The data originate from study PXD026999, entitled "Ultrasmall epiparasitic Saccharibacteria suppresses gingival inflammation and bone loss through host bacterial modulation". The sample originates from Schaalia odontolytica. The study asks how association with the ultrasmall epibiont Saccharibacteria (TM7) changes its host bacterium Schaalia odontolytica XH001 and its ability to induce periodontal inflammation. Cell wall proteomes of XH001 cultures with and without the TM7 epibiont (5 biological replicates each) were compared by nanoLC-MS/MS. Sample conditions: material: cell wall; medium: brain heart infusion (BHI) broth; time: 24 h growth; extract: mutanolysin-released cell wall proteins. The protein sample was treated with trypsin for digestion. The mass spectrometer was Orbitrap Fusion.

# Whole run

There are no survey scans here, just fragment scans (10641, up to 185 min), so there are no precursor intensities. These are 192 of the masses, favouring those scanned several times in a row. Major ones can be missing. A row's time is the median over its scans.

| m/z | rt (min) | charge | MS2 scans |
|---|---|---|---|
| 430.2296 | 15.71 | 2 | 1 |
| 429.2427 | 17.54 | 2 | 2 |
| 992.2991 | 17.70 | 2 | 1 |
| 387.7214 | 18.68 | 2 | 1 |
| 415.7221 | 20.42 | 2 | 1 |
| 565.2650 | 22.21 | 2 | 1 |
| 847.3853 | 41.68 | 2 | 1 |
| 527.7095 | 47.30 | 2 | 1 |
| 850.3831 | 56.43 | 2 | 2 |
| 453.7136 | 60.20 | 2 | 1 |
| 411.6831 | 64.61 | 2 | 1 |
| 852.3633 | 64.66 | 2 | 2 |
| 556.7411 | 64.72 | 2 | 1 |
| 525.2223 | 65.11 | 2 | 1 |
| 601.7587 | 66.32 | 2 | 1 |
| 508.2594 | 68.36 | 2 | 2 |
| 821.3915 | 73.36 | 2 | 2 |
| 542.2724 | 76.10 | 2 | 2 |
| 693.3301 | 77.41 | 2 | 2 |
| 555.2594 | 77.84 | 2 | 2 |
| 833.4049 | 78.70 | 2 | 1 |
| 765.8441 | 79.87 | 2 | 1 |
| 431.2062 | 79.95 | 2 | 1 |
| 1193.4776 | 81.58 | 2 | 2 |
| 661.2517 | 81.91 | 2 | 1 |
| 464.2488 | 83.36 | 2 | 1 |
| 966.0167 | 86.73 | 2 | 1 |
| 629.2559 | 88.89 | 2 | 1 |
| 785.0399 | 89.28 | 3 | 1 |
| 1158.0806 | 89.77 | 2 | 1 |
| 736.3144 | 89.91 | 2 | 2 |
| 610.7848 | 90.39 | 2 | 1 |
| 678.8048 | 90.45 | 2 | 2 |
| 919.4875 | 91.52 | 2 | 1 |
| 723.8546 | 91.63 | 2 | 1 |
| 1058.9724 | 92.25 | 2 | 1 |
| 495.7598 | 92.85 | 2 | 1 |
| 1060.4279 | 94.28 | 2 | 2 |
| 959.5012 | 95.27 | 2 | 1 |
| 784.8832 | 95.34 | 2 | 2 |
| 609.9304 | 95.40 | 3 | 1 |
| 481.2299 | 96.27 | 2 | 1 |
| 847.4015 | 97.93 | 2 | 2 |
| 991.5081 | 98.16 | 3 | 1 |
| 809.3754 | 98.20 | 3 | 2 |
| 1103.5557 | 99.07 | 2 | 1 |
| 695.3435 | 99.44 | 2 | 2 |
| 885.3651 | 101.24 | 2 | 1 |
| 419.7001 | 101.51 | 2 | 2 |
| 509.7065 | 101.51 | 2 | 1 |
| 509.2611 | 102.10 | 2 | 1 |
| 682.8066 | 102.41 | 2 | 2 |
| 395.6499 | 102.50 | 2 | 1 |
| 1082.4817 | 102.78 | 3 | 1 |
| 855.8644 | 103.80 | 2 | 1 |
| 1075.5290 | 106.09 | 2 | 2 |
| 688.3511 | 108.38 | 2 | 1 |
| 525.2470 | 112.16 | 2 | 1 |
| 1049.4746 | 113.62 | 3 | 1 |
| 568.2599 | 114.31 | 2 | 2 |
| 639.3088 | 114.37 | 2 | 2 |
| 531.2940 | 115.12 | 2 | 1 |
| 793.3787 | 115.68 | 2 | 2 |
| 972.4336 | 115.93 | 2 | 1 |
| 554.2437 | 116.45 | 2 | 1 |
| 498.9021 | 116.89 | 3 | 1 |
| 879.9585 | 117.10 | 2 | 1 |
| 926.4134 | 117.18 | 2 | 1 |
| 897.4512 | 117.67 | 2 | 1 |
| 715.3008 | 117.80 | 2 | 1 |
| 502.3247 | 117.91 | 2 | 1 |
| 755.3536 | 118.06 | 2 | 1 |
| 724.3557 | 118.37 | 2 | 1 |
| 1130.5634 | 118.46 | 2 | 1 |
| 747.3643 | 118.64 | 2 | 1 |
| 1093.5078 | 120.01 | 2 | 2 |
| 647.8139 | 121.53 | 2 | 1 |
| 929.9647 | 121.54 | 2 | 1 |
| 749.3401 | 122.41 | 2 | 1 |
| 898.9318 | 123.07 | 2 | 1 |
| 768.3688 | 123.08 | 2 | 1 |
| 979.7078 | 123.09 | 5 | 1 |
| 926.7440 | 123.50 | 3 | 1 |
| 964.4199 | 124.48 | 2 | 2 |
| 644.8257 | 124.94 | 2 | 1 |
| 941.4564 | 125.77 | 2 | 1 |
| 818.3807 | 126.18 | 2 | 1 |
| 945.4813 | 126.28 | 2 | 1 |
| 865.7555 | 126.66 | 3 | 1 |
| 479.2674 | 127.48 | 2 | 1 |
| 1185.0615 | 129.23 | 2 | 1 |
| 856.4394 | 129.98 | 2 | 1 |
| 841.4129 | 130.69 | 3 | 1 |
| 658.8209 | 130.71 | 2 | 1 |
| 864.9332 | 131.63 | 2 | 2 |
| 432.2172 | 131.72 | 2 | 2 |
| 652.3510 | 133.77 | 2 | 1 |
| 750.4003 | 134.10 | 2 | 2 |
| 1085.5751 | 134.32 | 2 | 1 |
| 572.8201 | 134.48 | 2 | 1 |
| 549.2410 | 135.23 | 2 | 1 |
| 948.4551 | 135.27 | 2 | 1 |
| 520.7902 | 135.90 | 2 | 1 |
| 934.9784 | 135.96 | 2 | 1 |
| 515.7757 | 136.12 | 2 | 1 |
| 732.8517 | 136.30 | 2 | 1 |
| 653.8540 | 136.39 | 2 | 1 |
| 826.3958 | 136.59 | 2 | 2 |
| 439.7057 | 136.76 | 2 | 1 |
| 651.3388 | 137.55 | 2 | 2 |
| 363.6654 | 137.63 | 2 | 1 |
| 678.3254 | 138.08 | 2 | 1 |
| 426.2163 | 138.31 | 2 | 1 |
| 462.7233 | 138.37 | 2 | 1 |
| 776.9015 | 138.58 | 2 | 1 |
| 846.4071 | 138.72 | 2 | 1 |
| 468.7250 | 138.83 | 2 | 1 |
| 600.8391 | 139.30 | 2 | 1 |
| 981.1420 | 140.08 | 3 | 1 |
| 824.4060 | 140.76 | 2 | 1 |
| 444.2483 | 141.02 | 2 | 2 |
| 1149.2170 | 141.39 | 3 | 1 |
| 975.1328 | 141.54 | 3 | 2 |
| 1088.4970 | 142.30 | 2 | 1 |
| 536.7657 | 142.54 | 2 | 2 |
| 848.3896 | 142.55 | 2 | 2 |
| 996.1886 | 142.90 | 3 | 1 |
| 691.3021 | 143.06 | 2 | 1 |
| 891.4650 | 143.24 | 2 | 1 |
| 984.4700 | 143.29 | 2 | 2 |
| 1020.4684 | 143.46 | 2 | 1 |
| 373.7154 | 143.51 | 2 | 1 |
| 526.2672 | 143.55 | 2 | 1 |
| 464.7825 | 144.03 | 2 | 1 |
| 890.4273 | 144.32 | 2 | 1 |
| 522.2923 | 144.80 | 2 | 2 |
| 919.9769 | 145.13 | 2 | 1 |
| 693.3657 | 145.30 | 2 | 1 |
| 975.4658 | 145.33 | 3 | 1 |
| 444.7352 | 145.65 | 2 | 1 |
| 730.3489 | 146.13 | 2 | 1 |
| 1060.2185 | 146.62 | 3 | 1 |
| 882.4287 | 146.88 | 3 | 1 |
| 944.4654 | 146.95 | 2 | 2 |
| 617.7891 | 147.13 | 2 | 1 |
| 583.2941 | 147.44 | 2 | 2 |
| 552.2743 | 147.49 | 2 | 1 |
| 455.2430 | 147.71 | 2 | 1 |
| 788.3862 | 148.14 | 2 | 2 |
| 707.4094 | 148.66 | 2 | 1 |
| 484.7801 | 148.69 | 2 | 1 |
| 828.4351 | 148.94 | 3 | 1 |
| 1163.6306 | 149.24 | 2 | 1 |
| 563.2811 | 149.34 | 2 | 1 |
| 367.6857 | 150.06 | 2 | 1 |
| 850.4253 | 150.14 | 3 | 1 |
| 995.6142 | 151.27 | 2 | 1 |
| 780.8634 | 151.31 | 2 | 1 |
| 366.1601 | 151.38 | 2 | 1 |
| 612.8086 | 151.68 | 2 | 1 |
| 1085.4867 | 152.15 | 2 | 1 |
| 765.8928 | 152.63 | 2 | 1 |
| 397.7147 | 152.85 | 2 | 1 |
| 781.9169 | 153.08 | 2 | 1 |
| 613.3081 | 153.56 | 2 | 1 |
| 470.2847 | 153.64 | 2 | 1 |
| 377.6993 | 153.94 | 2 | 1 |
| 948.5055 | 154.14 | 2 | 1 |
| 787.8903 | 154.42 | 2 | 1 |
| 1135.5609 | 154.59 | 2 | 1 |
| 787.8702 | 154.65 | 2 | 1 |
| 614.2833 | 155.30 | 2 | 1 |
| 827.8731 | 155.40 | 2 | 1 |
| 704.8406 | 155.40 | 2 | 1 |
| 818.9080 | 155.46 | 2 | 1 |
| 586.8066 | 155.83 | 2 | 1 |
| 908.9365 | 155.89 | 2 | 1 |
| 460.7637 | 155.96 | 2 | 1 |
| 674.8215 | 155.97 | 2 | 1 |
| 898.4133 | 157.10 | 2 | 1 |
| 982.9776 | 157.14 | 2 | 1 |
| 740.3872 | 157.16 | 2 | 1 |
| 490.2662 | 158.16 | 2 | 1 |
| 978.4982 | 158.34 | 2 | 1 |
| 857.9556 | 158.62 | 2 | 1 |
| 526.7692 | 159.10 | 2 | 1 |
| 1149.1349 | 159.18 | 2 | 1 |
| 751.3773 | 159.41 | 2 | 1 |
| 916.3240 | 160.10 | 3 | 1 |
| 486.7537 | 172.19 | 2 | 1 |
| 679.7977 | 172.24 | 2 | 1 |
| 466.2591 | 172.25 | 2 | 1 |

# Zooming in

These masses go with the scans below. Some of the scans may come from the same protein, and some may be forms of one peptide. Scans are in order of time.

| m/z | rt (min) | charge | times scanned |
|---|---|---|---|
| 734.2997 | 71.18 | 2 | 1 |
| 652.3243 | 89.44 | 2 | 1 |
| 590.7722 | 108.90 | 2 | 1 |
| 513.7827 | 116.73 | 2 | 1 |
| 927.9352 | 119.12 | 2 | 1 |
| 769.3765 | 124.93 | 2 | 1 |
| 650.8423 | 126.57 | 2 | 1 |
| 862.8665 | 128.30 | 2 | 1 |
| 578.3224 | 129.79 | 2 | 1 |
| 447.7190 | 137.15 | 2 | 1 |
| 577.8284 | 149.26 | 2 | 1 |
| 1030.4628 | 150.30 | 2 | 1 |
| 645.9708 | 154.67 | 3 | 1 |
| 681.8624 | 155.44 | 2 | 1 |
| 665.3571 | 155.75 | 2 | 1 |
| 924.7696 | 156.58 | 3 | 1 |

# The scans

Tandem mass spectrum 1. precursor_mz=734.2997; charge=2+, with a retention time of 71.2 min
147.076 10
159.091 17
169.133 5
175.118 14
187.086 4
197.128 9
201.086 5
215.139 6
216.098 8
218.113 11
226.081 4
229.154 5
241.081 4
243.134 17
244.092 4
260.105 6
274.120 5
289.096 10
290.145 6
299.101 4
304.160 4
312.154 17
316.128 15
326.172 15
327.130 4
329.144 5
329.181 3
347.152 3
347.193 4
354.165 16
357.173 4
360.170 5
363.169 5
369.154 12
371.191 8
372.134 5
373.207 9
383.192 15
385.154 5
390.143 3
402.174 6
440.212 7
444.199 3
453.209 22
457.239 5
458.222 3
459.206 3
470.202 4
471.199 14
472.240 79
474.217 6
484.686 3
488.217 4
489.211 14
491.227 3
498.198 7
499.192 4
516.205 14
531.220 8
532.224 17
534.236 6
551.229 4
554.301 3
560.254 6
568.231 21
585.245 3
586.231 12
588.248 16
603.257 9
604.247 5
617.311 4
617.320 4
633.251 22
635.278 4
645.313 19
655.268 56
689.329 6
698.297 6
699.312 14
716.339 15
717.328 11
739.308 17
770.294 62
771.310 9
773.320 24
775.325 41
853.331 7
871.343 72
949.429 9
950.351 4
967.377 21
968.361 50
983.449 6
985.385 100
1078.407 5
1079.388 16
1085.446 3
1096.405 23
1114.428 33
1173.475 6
Sequence: [-17.0265]-QEIENTDSDYDR (high, 99%)
From: Chaperonin GroEL (groEL, A0A0V8RY89)
Matched peaks:
175.12 → y1
215.14 → internal EI-CO
216.10 → internal NT
226.08 → internal EN-H2O
241.08 → b2
243.13 → internal EI
244.09 → internal EN
290.15 → y2
326.17 → a3
354.17 → b3
453.21 → y3
458.22 → internal IENT
484.69 → y8-NH3^2+
568.23 → y4
655.27 → y5
698.30 → b6
770.29 → y6
853.33 → y7-H2O
871.34 → y7
967.38 → y8-H2O
968.36 → y8-NH3
985.39 → y8
1114.43 → y9

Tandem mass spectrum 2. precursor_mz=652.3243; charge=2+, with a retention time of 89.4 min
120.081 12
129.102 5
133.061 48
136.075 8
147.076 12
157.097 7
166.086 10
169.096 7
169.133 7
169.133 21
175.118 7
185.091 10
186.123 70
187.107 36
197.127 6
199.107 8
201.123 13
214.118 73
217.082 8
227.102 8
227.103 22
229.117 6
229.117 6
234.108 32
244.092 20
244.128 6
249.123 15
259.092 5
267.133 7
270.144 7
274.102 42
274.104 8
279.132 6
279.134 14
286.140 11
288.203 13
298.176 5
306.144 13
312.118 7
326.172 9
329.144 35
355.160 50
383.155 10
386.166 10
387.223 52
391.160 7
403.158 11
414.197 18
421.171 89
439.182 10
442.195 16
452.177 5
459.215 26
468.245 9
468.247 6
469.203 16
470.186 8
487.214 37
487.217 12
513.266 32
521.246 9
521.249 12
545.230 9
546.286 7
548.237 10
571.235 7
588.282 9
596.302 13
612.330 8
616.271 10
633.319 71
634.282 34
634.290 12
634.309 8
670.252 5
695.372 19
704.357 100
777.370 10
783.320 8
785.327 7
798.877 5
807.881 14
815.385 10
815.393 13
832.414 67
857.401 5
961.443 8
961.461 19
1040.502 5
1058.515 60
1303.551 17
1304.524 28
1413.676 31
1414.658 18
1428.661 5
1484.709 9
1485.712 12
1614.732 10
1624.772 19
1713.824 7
Sequence: VGAEGVVTVEETN (fairly high, 85%)
From: Chaperonin GroEL (groEL, A0A0V8RY89)
Matched peaks:
129.10 → a2
133.06 → y1
157.10 → b2
217.08 → y2-NH3
234.11 → y2
414.20 → b5
513.27 → b6
612.33 → b7
695.37 → b8-H2O

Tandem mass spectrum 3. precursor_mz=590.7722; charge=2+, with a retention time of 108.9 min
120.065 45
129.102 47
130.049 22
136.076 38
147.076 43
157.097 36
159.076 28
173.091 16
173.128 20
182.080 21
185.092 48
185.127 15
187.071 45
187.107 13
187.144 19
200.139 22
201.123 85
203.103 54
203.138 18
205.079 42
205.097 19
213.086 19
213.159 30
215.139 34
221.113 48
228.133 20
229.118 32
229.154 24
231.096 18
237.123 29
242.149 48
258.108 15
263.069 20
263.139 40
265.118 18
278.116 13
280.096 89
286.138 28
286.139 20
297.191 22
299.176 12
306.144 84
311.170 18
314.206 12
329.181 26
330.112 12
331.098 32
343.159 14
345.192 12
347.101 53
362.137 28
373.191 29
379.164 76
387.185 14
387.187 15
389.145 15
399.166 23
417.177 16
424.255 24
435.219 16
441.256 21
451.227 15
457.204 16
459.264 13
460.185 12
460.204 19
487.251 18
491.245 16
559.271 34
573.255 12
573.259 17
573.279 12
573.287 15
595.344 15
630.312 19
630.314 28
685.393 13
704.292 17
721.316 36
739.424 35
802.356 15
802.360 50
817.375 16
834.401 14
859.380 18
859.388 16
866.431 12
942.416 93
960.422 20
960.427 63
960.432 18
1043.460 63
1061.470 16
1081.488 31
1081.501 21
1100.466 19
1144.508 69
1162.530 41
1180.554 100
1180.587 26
Sequence: KTDDVAGDGTTT (high, 99%)
From: Chaperonin GroEL (groEL, A0A0V8RY89)
Matched peaks:
120.07 → y1
203.10 → y2-H2O
221.11 → y2
460.20 → b4
559.27 → b5
630.31 → b6
802.36 → b8
859.38 → b9
942.42 → b10-H2O
960.43 → b10
1043.46 → b11-H2O
1061.47 → b11

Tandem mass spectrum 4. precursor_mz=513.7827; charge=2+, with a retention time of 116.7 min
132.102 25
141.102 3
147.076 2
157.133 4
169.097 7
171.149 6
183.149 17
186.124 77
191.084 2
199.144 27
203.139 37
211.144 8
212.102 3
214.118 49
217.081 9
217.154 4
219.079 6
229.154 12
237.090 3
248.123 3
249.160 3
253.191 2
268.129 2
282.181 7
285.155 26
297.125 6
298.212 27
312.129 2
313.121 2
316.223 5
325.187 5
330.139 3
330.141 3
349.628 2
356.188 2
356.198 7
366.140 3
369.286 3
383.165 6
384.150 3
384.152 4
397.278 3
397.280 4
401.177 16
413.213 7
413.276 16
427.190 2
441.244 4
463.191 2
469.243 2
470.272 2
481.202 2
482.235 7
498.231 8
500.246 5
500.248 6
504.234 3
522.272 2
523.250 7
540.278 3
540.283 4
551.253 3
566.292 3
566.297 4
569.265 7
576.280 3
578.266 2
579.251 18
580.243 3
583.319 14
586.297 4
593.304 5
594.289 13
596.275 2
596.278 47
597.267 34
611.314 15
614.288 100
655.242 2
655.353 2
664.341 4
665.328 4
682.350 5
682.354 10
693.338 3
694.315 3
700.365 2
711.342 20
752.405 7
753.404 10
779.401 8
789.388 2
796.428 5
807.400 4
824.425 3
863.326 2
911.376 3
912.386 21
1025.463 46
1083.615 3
Sequence: NVAAGSNPIAL (high, 99%)
From: Chaperonin GroEL (groEL, A0A0V8RY89)
Matched peaks:
132.10 → y1
183.15 → internal PI-CO
186.12 → a2
203.14 → y2
211.14 → internal PI
212.10 → internal NP
214.12 → b2
268.13 → b3-NH3
282.18 → internal PIA
285.16 → b3
298.21 → y3-H2O
316.22 → y3
325.19 → internal NPI
330.14 → internal AGSN
356.19 → b4
413.21 → b5
413.28 → y4
482.24 → b6-H2O
500.25 → b6
586.30 → a7
596.28 → b7-H2O
597.27 → b7-NH3
614.29 → b7
694.32 → b8-NH3
711.34 → b8
796.43 → a9
807.40 → b9-NH3
824.43 → b9

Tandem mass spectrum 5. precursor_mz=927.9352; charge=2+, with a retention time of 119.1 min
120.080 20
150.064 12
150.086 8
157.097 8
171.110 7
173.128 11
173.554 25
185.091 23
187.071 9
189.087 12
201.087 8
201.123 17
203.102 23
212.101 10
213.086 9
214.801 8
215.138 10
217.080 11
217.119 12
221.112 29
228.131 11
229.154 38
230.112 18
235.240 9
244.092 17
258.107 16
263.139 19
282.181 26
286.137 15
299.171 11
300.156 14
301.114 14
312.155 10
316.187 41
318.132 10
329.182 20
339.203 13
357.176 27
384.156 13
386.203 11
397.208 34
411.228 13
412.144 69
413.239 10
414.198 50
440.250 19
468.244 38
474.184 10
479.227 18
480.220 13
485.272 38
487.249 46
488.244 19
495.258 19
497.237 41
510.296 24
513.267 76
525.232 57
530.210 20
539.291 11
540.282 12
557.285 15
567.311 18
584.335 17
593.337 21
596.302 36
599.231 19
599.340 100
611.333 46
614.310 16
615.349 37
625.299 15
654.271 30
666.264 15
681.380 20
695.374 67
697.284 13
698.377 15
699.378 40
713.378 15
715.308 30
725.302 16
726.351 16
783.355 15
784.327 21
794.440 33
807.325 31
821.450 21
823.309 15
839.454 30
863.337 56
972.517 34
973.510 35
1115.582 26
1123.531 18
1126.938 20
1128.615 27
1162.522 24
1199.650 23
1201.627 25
Against scan 2, this peptide measures about 551.22 Da heavier. Shared peaks include that scan's b2, b5 and b6.
Sequence: VGAEGVVTVEETNSFDTT (fairly high, 85%)
From: Chaperonin GroEL (groEL, A0A0V8RY89)
Matched peaks:
120.08 → Imm-F
157.10 → b2
203.10 → y2-H2O
221.11 → y2
228.13 → b3
318.13 → y3-H2O
329.18 → a4
357.18 → b4
386.20 → a5
414.20 → b5
485.27 → a6
495.26 → b6-H2O
513.27 → b6
666.26 → y6-H2O
695.37 → b8-H2O
713.38 → b8
794.44 → b9-H2O

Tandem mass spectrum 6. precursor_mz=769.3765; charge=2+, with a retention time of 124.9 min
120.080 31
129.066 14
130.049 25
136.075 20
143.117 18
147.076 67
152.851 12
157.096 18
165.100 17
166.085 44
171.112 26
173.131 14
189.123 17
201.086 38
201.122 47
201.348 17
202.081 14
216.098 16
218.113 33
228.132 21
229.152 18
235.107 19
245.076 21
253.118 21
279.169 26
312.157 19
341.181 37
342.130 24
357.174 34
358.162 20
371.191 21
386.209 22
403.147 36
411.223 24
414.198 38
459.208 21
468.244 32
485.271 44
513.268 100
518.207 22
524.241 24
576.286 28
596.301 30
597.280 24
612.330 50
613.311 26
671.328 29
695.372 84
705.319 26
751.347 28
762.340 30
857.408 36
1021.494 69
Compared with scan 2, this peptide measures about 234.10 Da heavier. Shared peaks include that scan's b2, b5, b6 and b7.
Sequence: VGAEGVVTVEETNSF (high, 99%)
From: Chaperonin GroEL (groEL, A0A0V8RY89)
Matched peaks:
120.08 → Imm-F
157.10 → b2
166.09 → y1
228.13 → b3
235.11 → y2-H2O
253.12 → y2
357.17 → b4
414.20 → b5
459.21 → internal TVEE
485.27 → a6
513.27 → b6
612.33 → b7
695.37 → b8-H2O

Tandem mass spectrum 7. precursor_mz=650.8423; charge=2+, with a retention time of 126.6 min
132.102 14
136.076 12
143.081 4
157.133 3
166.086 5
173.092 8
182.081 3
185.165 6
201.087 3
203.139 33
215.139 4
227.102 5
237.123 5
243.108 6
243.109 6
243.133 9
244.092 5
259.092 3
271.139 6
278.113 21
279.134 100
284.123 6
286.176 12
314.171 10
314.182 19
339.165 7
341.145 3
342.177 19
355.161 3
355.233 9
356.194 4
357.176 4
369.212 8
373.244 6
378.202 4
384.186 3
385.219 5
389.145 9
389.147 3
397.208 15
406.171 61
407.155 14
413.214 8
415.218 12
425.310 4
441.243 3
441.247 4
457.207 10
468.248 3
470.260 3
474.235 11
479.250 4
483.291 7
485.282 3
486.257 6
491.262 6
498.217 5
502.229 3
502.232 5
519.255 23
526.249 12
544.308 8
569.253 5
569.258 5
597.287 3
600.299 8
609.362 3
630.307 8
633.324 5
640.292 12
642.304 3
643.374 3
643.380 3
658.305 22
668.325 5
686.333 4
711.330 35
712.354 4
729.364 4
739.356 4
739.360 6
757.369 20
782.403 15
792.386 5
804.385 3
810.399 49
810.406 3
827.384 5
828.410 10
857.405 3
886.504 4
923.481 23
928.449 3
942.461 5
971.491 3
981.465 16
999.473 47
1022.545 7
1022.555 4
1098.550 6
Sequence: AASEEGLVAGGGVAL (high, 99%)
From: Chaperonin GroEL (groEL, A0A0V8RY89)
Matched peaks:
132.10 → y1
143.08 → b2
203.14 → y2
243.11 → internal AGGG
271.14 → internal GGGV
341.15 → b4-H2O
544.31 → y7
630.31 → a7
640.29 → b7-H2O
643.38 → y8
658.31 → b7
739.36 → b8-H2O
757.37 → b8
810.40 → b9-H2O
828.41 → b9
942.46 → b11
981.47 → b12-H2O
999.47 → b12
1098.55 → b13

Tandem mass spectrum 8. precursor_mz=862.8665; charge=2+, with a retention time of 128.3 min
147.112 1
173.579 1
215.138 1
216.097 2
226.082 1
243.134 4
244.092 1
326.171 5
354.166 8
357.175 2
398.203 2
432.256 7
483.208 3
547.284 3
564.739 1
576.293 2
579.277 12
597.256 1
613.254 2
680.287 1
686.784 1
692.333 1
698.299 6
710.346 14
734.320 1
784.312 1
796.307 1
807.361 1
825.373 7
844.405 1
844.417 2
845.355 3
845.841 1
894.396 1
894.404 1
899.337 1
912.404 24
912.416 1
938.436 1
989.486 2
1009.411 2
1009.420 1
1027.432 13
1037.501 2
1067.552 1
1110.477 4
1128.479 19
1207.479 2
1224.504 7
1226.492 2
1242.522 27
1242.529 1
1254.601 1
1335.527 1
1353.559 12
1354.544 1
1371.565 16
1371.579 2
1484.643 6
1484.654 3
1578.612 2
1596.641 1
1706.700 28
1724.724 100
Against scan 1, the neutral mass is about 257.13 Da heavier. Recurring here: scan 1's b3 and b6. Shifted by that mass: scan 1's y1 to 432.26 (y3 here), y2 to 547.28 (y4 here), y3 to 710.35 (y5 here), y4 to 825.37 (y6 here), y5 to 912.40 (y7 here).
Sequence: [-17.0265]-QEIENTDSDYDREK (high, 99%)
From: Chaperonin GroEL (groEL, A0A0V8RY89)
Matched peaks:
147.11 → y1
215.14 → internal EI-CO
216.10 → internal NT
226.08 → internal EN-H2O
243.13 → internal EI
244.09 → internal EN
326.17 → a3
354.17 → b3
357.18 → internal IEN
432.26 → y3
483.21 → b4
547.28 → y4
564.74 → y9^2+
597.26 → b5
613.25 → y10-NH3^2+
680.29 → b6-H2O
692.33 → y5-H2O
698.30 → b6
710.35 → y5
734.32 → y12-NH3^2+
825.37 → y6
894.40 → y7-H2O
912.40 → y7
1009.42 → y8-H2O
1027.43 → y8
1110.48 → y9-H2O
1128.48 → y9
1224.50 → y10-H2O
1242.52 → y10
1353.56 → y11-H2O
1354.54 → y11-NH3
1371.57 → y11
1484.65 → y12
1578.61 → b13
1724.72 → precursor

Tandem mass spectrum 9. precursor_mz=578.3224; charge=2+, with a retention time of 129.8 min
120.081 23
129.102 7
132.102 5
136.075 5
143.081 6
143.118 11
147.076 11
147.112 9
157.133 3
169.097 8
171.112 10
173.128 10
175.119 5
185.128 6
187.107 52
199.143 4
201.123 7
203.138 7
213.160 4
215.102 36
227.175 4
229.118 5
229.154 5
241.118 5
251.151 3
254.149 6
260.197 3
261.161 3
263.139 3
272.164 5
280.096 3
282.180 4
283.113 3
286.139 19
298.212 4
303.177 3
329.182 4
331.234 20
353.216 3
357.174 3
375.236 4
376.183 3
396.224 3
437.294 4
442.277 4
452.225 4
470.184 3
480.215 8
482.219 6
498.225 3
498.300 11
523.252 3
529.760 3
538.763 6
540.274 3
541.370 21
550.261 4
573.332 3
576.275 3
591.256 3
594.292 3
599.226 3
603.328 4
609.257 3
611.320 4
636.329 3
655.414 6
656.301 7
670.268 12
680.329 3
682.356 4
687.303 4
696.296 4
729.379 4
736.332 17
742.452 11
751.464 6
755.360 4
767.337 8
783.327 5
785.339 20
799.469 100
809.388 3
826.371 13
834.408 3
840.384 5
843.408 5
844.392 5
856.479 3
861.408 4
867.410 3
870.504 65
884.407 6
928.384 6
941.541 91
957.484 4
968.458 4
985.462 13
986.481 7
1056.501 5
Sequence: N[+0.9840]VAAGSNPIALK (high, 98%)
From: Chaperonin GroEL (groEL, A0A0V8RY89)
Matched peaks:
129.10 → y1-H2O
143.08 → internal AA
143.12 → internal VA-CO
147.11 → y1
157.13 → internal IA-CO
171.11 → internal VA
185.13 → internal IA
187.11 → a2
215.10 → b2
260.20 → y2
282.18 → internal PIA
286.14 → b3
298.21 → internal IAL
329.18 → a4
331.23 → y3
357.17 → b4
396.22 → internal NPIA
541.37 → y5
655.41 → y6
742.45 → y7
799.47 → y8
870.50 → y9
941.54 → y10

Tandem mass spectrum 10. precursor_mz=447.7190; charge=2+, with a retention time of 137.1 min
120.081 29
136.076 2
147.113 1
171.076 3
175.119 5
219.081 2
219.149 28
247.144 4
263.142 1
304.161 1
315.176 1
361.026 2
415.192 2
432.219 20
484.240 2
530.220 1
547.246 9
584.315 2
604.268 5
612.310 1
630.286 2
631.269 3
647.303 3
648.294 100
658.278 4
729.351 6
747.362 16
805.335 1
Sequence: FVTDQER (high, 99%)
From: Chaperonin GroEL (groEL, A0A0V8RY89)
Matched peaks:
120.08 → Imm-F
175.12 → y1
219.15 → a2
247.14 → b2
304.16 → y2
415.19 → y3-NH3
432.22 → y3
530.22 → y4-NH3
547.25 → y4
630.29 → y5-H2O
631.27 → y5-NH3
648.29 → y5
729.35 → y6-H2O
747.36 → y6

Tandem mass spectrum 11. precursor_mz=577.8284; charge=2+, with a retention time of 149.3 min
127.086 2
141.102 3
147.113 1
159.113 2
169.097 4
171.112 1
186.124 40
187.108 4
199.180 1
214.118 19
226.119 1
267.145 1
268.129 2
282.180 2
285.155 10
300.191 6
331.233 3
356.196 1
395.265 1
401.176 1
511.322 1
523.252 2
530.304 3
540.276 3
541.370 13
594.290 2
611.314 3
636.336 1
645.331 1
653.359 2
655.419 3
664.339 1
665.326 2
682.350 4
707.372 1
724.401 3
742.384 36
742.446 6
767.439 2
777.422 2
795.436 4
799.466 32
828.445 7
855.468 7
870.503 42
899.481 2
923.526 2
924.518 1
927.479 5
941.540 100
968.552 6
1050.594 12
Relative to scan 9, the neutral mass is about 0.99 Da lighter. The peaks in common include that scan's y1, y3, y5, y6, y7, y8, y9 and y10. Shifted by that mass: that scan's b2 to 214.12, b3 to 285.16.
Sequence: NVAAGSNPIALK (high, 99%)
From: Chaperonin GroEL (groEL, A0A0V8RY89)
Matched peaks:
147.11 → y1
171.11 → internal VA
186.12 → a2
214.12 → b2
267.15 → b3-H2O
268.13 → b3-NH3
282.18 → internal PIA
285.16 → b3
331.23 → y3
356.20 → b4
395.27 → internal PIAL
541.37 → y5
655.42 → y6
742.45 → y7
799.47 → y8
870.50 → y9
923.53 → y10-H2O
924.52 → y10-NH3
941.54 → y10

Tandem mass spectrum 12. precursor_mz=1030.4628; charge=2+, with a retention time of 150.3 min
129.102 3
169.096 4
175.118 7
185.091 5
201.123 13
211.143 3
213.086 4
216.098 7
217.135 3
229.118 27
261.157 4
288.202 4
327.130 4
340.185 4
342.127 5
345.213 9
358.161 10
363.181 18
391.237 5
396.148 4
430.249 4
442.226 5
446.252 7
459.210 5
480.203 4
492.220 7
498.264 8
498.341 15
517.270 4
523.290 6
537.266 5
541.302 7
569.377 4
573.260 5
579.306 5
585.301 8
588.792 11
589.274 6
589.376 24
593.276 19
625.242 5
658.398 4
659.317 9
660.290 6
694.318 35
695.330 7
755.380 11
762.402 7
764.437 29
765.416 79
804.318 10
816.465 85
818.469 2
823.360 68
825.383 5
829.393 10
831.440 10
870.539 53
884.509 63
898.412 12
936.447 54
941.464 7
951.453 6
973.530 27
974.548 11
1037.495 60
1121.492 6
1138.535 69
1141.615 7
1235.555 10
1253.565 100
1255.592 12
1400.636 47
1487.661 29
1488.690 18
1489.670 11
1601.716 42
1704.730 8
Sequence: VEETNSFDTTLETTEGMR (high, 99%)
From: Chaperonin GroEL (groEL, A0A0V8RY89)
Matched peaks:
175.12 → y1
201.12 → a2
216.10 → internal TN
229.12 → b2
358.16 → b3
363.18 → y3
459.21 → b4
492.22 → y4
573.26 → b5
593.28 → y5
660.29 → b6
694.32 → y6
823.36 → y7
936.45 → y8
1037.50 → y9
1138.54 → y10
1235.56 → y11-H2O
1253.57 → y11
1400.64 → y12
1487.66 → y13
1601.72 → y14

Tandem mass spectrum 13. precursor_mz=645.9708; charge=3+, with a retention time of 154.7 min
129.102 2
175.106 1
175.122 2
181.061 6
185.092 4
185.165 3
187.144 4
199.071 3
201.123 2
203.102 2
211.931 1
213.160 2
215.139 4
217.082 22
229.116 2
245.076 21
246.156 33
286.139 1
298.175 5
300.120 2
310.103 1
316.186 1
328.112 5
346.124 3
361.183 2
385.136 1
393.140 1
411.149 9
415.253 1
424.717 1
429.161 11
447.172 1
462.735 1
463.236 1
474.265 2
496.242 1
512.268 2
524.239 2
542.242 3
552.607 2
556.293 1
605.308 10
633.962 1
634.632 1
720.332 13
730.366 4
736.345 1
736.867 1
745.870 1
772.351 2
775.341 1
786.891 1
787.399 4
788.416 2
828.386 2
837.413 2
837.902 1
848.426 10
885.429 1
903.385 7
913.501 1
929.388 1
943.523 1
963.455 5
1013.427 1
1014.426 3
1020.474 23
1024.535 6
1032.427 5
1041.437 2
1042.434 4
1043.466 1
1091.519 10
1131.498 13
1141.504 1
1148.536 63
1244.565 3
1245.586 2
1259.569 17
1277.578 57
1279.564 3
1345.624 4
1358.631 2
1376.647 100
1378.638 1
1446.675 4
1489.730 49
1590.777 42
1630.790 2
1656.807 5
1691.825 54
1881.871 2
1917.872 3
Sequence: DETTIVEGAGDKDMLDAR (high, 99%)
From: Chaperonin GroEL (groEL, A0A0V8RY89)
Matched peaks:
175.11 → internal TT-CO
185.09 → internal TT-H2O
185.17 → internal IV-CO
187.14 → internal TI-CO
201.12 → internal VE-CO
203.10 → internal TT
213.16 → internal IV
215.14 → internal TI
217.08 → a2
229.12 → internal VE
245.08 → b2
246.16 → y2
286.14 → internal VEG
298.18 → internal TTI-H2O
316.19 → internal TTI
328.11 → b3-H2O
346.12 → b3
361.18 → y3
415.25 → internal TTIV
424.72 → y7^2+
429.16 → b4-H2O
447.17 → b4
474.27 → y4
542.24 → b5-H2O
605.31 → y5
720.33 → y6
786.89 → y15-H2O^2+
837.41 → y16-H2O^2+
837.90 → y16-NH3^2+
848.43 → y7
963.46 → y8
1020.47 → y9
1091.52 → y10
1148.54 → y11
1259.57 → y12-H2O
1277.58 → y12
1358.63 → y13-H2O
1376.65 → y13
1489.73 → y14
1590.78 → y15
1691.83 → y16

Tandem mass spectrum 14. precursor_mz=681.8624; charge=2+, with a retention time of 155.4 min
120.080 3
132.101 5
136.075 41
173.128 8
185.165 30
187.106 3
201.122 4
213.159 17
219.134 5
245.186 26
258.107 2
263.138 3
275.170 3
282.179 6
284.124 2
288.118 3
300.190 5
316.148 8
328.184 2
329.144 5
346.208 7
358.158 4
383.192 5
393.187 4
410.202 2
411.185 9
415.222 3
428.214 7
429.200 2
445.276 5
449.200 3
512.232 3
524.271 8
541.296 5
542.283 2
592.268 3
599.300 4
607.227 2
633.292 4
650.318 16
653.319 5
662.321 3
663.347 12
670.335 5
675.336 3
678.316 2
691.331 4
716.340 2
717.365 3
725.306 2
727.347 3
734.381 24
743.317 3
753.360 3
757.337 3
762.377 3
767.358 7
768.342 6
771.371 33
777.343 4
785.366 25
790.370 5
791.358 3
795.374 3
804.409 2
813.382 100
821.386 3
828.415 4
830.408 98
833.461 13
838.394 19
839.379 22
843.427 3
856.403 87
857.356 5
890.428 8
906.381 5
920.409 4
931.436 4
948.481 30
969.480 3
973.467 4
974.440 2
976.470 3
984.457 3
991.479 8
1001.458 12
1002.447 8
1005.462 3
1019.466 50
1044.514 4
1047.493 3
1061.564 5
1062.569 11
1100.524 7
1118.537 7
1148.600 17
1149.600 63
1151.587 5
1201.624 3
Sequence: QEAVLEDAYVLL (low, 50%); QEAVIEDAYVLL (low, 50%)
Leucine and isoleucine cannot be told apart here.
From: Chaperonin GroEL (groEL, A0A0V8RY89)
Matched peaks (first sequence):
132.10 → y1
136.08 → Imm-Y
245.19 → y2
258.11 → b2
329.14 → b3
358.16 → internal LED
410.20 → b4-H2O
411.19 → b4-NH3
428.21 → b4
429.20 → internal LEDA
449.20 → internal DAYV
524.27 → b5-NH3
541.30 → b5
653.32 → b6-NH3
670.34 → b6
767.36 → b7-H2O
768.34 → b7-NH3
785.37 → b7
804.41 → y7-H2O
838.39 → b8-H2O
839.38 → b8-NH3
856.40 → b8
1001.46 → b9-H2O
1002.45 → b9-NH3
1019.47 → b9
1100.52 → b10-H2O
1118.54 → b10

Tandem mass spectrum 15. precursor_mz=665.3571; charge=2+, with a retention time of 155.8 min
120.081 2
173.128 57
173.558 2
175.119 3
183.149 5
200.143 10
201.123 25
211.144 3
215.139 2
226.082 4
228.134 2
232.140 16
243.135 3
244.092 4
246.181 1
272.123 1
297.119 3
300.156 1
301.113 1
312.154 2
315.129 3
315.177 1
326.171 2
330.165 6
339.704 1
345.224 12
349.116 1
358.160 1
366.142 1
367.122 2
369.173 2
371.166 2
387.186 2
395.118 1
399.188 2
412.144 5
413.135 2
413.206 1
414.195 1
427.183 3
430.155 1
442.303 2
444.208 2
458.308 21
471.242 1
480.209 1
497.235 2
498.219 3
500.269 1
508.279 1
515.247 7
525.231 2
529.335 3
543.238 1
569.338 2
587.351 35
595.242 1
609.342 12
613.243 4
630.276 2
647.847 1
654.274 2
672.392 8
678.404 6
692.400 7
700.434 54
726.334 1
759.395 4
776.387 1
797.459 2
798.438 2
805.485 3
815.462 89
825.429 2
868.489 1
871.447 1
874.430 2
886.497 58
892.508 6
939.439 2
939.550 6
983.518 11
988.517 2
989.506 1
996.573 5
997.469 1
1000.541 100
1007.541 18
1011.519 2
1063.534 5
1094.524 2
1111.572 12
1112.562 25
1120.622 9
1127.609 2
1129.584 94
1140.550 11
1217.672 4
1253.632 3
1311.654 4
Sequence: SLENADLELLGR (high, 99%)
From: Chaperonin GroEL (groEL, A0A0V8RY89)
Matched peaks:
173.13 → a2
175.12 → y1
201.12 → b2
215.14 → internal LE-CO
226.08 → internal EN-H2O
232.14 → y2
243.14 → internal LE
244.09 → internal EN
297.12 → internal ENA-H2O
300.16 → internal ADL
301.11 → internal NAD
312.15 → b3-H2O
315.13 → internal ENA
330.17 → b3
345.22 → y3
358.16 → internal DLE
414.20 → internal NADL
427.18 → b4-NH3
430.16 → internal ENAD
444.21 → b4
458.31 → y4
471.24 → internal DLEL
497.24 → b5-H2O
498.22 → b5-NH3
515.25 → b5
569.34 → y5-H2O
587.35 → y5
613.24 → b6-NH3
630.28 → b6
700.43 → y6
726.33 → b7-NH3
798.44 → y7-NH3
815.46 → y7
868.49 → y8-H2O
886.50 → y8
983.52 → y9-NH3
1000.54 → y9
1111.57 → y10-H2O
1112.56 → y10-NH3
1129.58 → y10

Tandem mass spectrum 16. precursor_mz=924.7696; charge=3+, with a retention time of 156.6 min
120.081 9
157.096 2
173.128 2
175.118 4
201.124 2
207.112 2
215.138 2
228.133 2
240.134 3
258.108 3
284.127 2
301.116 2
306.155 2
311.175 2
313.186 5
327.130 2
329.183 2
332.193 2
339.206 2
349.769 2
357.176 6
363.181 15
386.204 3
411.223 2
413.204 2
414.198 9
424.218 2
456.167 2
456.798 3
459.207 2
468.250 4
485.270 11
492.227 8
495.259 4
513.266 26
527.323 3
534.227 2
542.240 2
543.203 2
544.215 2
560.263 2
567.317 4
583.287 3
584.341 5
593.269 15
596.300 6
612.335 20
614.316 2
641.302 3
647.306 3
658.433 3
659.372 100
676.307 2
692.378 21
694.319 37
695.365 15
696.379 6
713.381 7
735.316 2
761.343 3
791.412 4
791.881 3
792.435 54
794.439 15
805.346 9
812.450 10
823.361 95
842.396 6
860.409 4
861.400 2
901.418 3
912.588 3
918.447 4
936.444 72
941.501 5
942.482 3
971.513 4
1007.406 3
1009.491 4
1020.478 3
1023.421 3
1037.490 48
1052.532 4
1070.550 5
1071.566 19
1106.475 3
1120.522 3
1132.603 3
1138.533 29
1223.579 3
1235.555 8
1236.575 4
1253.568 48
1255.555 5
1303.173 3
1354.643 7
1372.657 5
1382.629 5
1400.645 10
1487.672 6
Compared with scan 12, this peptide measures about 712.38 Da heavier. Shared peaks include that scan's y6, y7, y8, y9, y10, y11, y12 and y13. Moved by the same mass: that scan's b2 to 941.50 (b10 here), b6 to 1372.66 (b14 here).
Sequence: VGAEGVVTVEETNSFDTTLETTEGMR (high, 99%)
From: Chaperonin GroEL (groEL, A0A0V8RY89)
Matched peaks:
120.08 → Imm-F
157.10 → b2
173.13 → internal VT-CO
175.12 → y1
201.12 → internal VT
215.14 → internal TL
228.13 → b3
258.11 → internal GAE
306.16 → y2
329.18 → a4
357.18 → b4
363.18 → y3
386.20 → a5
414.20 → b5
459.21 → internal TVEE
485.27 → a6
492.23 → y4
495.26 → b6-H2O
513.27 → b6
584.34 → a7
593.27 → y5
612.34 → b7
676.31 → y6-H2O
694.32 → y6
695.37 → b8-H2O
713.38 → b8
794.44 → b9-H2O
805.35 → y7-H2O
812.45 → b9
823.36 → y7
936.44 → y8
941.50 → b10
1037.49 → y9
1052.53 → b11-H2O
1120.52 → y10-H2O
1138.53 → y10
1235.56 → y11-H2O
1253.57 → y11
1354.64 → b14-H2O
1372.66 → b14
1382.63 → y12-H2O
1400.65 → y12
1487.67 → y13

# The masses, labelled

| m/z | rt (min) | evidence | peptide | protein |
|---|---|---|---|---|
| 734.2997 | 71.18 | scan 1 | [-17.0265]-QEIENTDSDYDR | groEL |
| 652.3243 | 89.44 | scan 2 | VGAEGVVTVEETN | groEL |
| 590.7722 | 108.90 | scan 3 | KTDDVAGDGTTT | groEL |
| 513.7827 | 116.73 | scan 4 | NVAAGSNPIAL | groEL |
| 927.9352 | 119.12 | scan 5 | VGAEGVVTVEETNSFDTT | groEL |
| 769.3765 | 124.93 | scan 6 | VGAEGVVTVEETNSF | groEL |
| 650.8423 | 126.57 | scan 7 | AASEEGLVAGGGVAL | groEL |
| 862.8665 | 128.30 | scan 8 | [-17.0265]-QEIENTDSDYDREK | groEL |
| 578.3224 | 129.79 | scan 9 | N[+0.9840]VAAGSNPIALK | groEL |
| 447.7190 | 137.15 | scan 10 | FVTDQER | groEL |
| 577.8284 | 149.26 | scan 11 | NVAAGSNPIALK | groEL |
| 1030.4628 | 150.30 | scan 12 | VEETNSFDTTLETTEGMR | groEL |
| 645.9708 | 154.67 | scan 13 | DETTIVEGAGDKDMLDAR | groEL |
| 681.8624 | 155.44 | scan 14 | QEAVLEDAYVLL (I or L uncertain) | groEL |
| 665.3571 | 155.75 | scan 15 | SLENADLELLGR | groEL |
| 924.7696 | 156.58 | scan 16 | VGAEGVVTVEETNSFDTTLETTEGMR | groEL |

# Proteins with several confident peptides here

- Scans 1, 2, 3, 4, 5, 6, 7, 8, 9, 10, 11, 12, 13, 14, 15 and 16: 15 peptides of Chaperonin GroEL (groEL, A0A0V8RY89). These scans cover residues 79-90, 105-116, 167-192, 202-220, 306-317, 326-343, 349-362 and 403-417 of its 542 residues.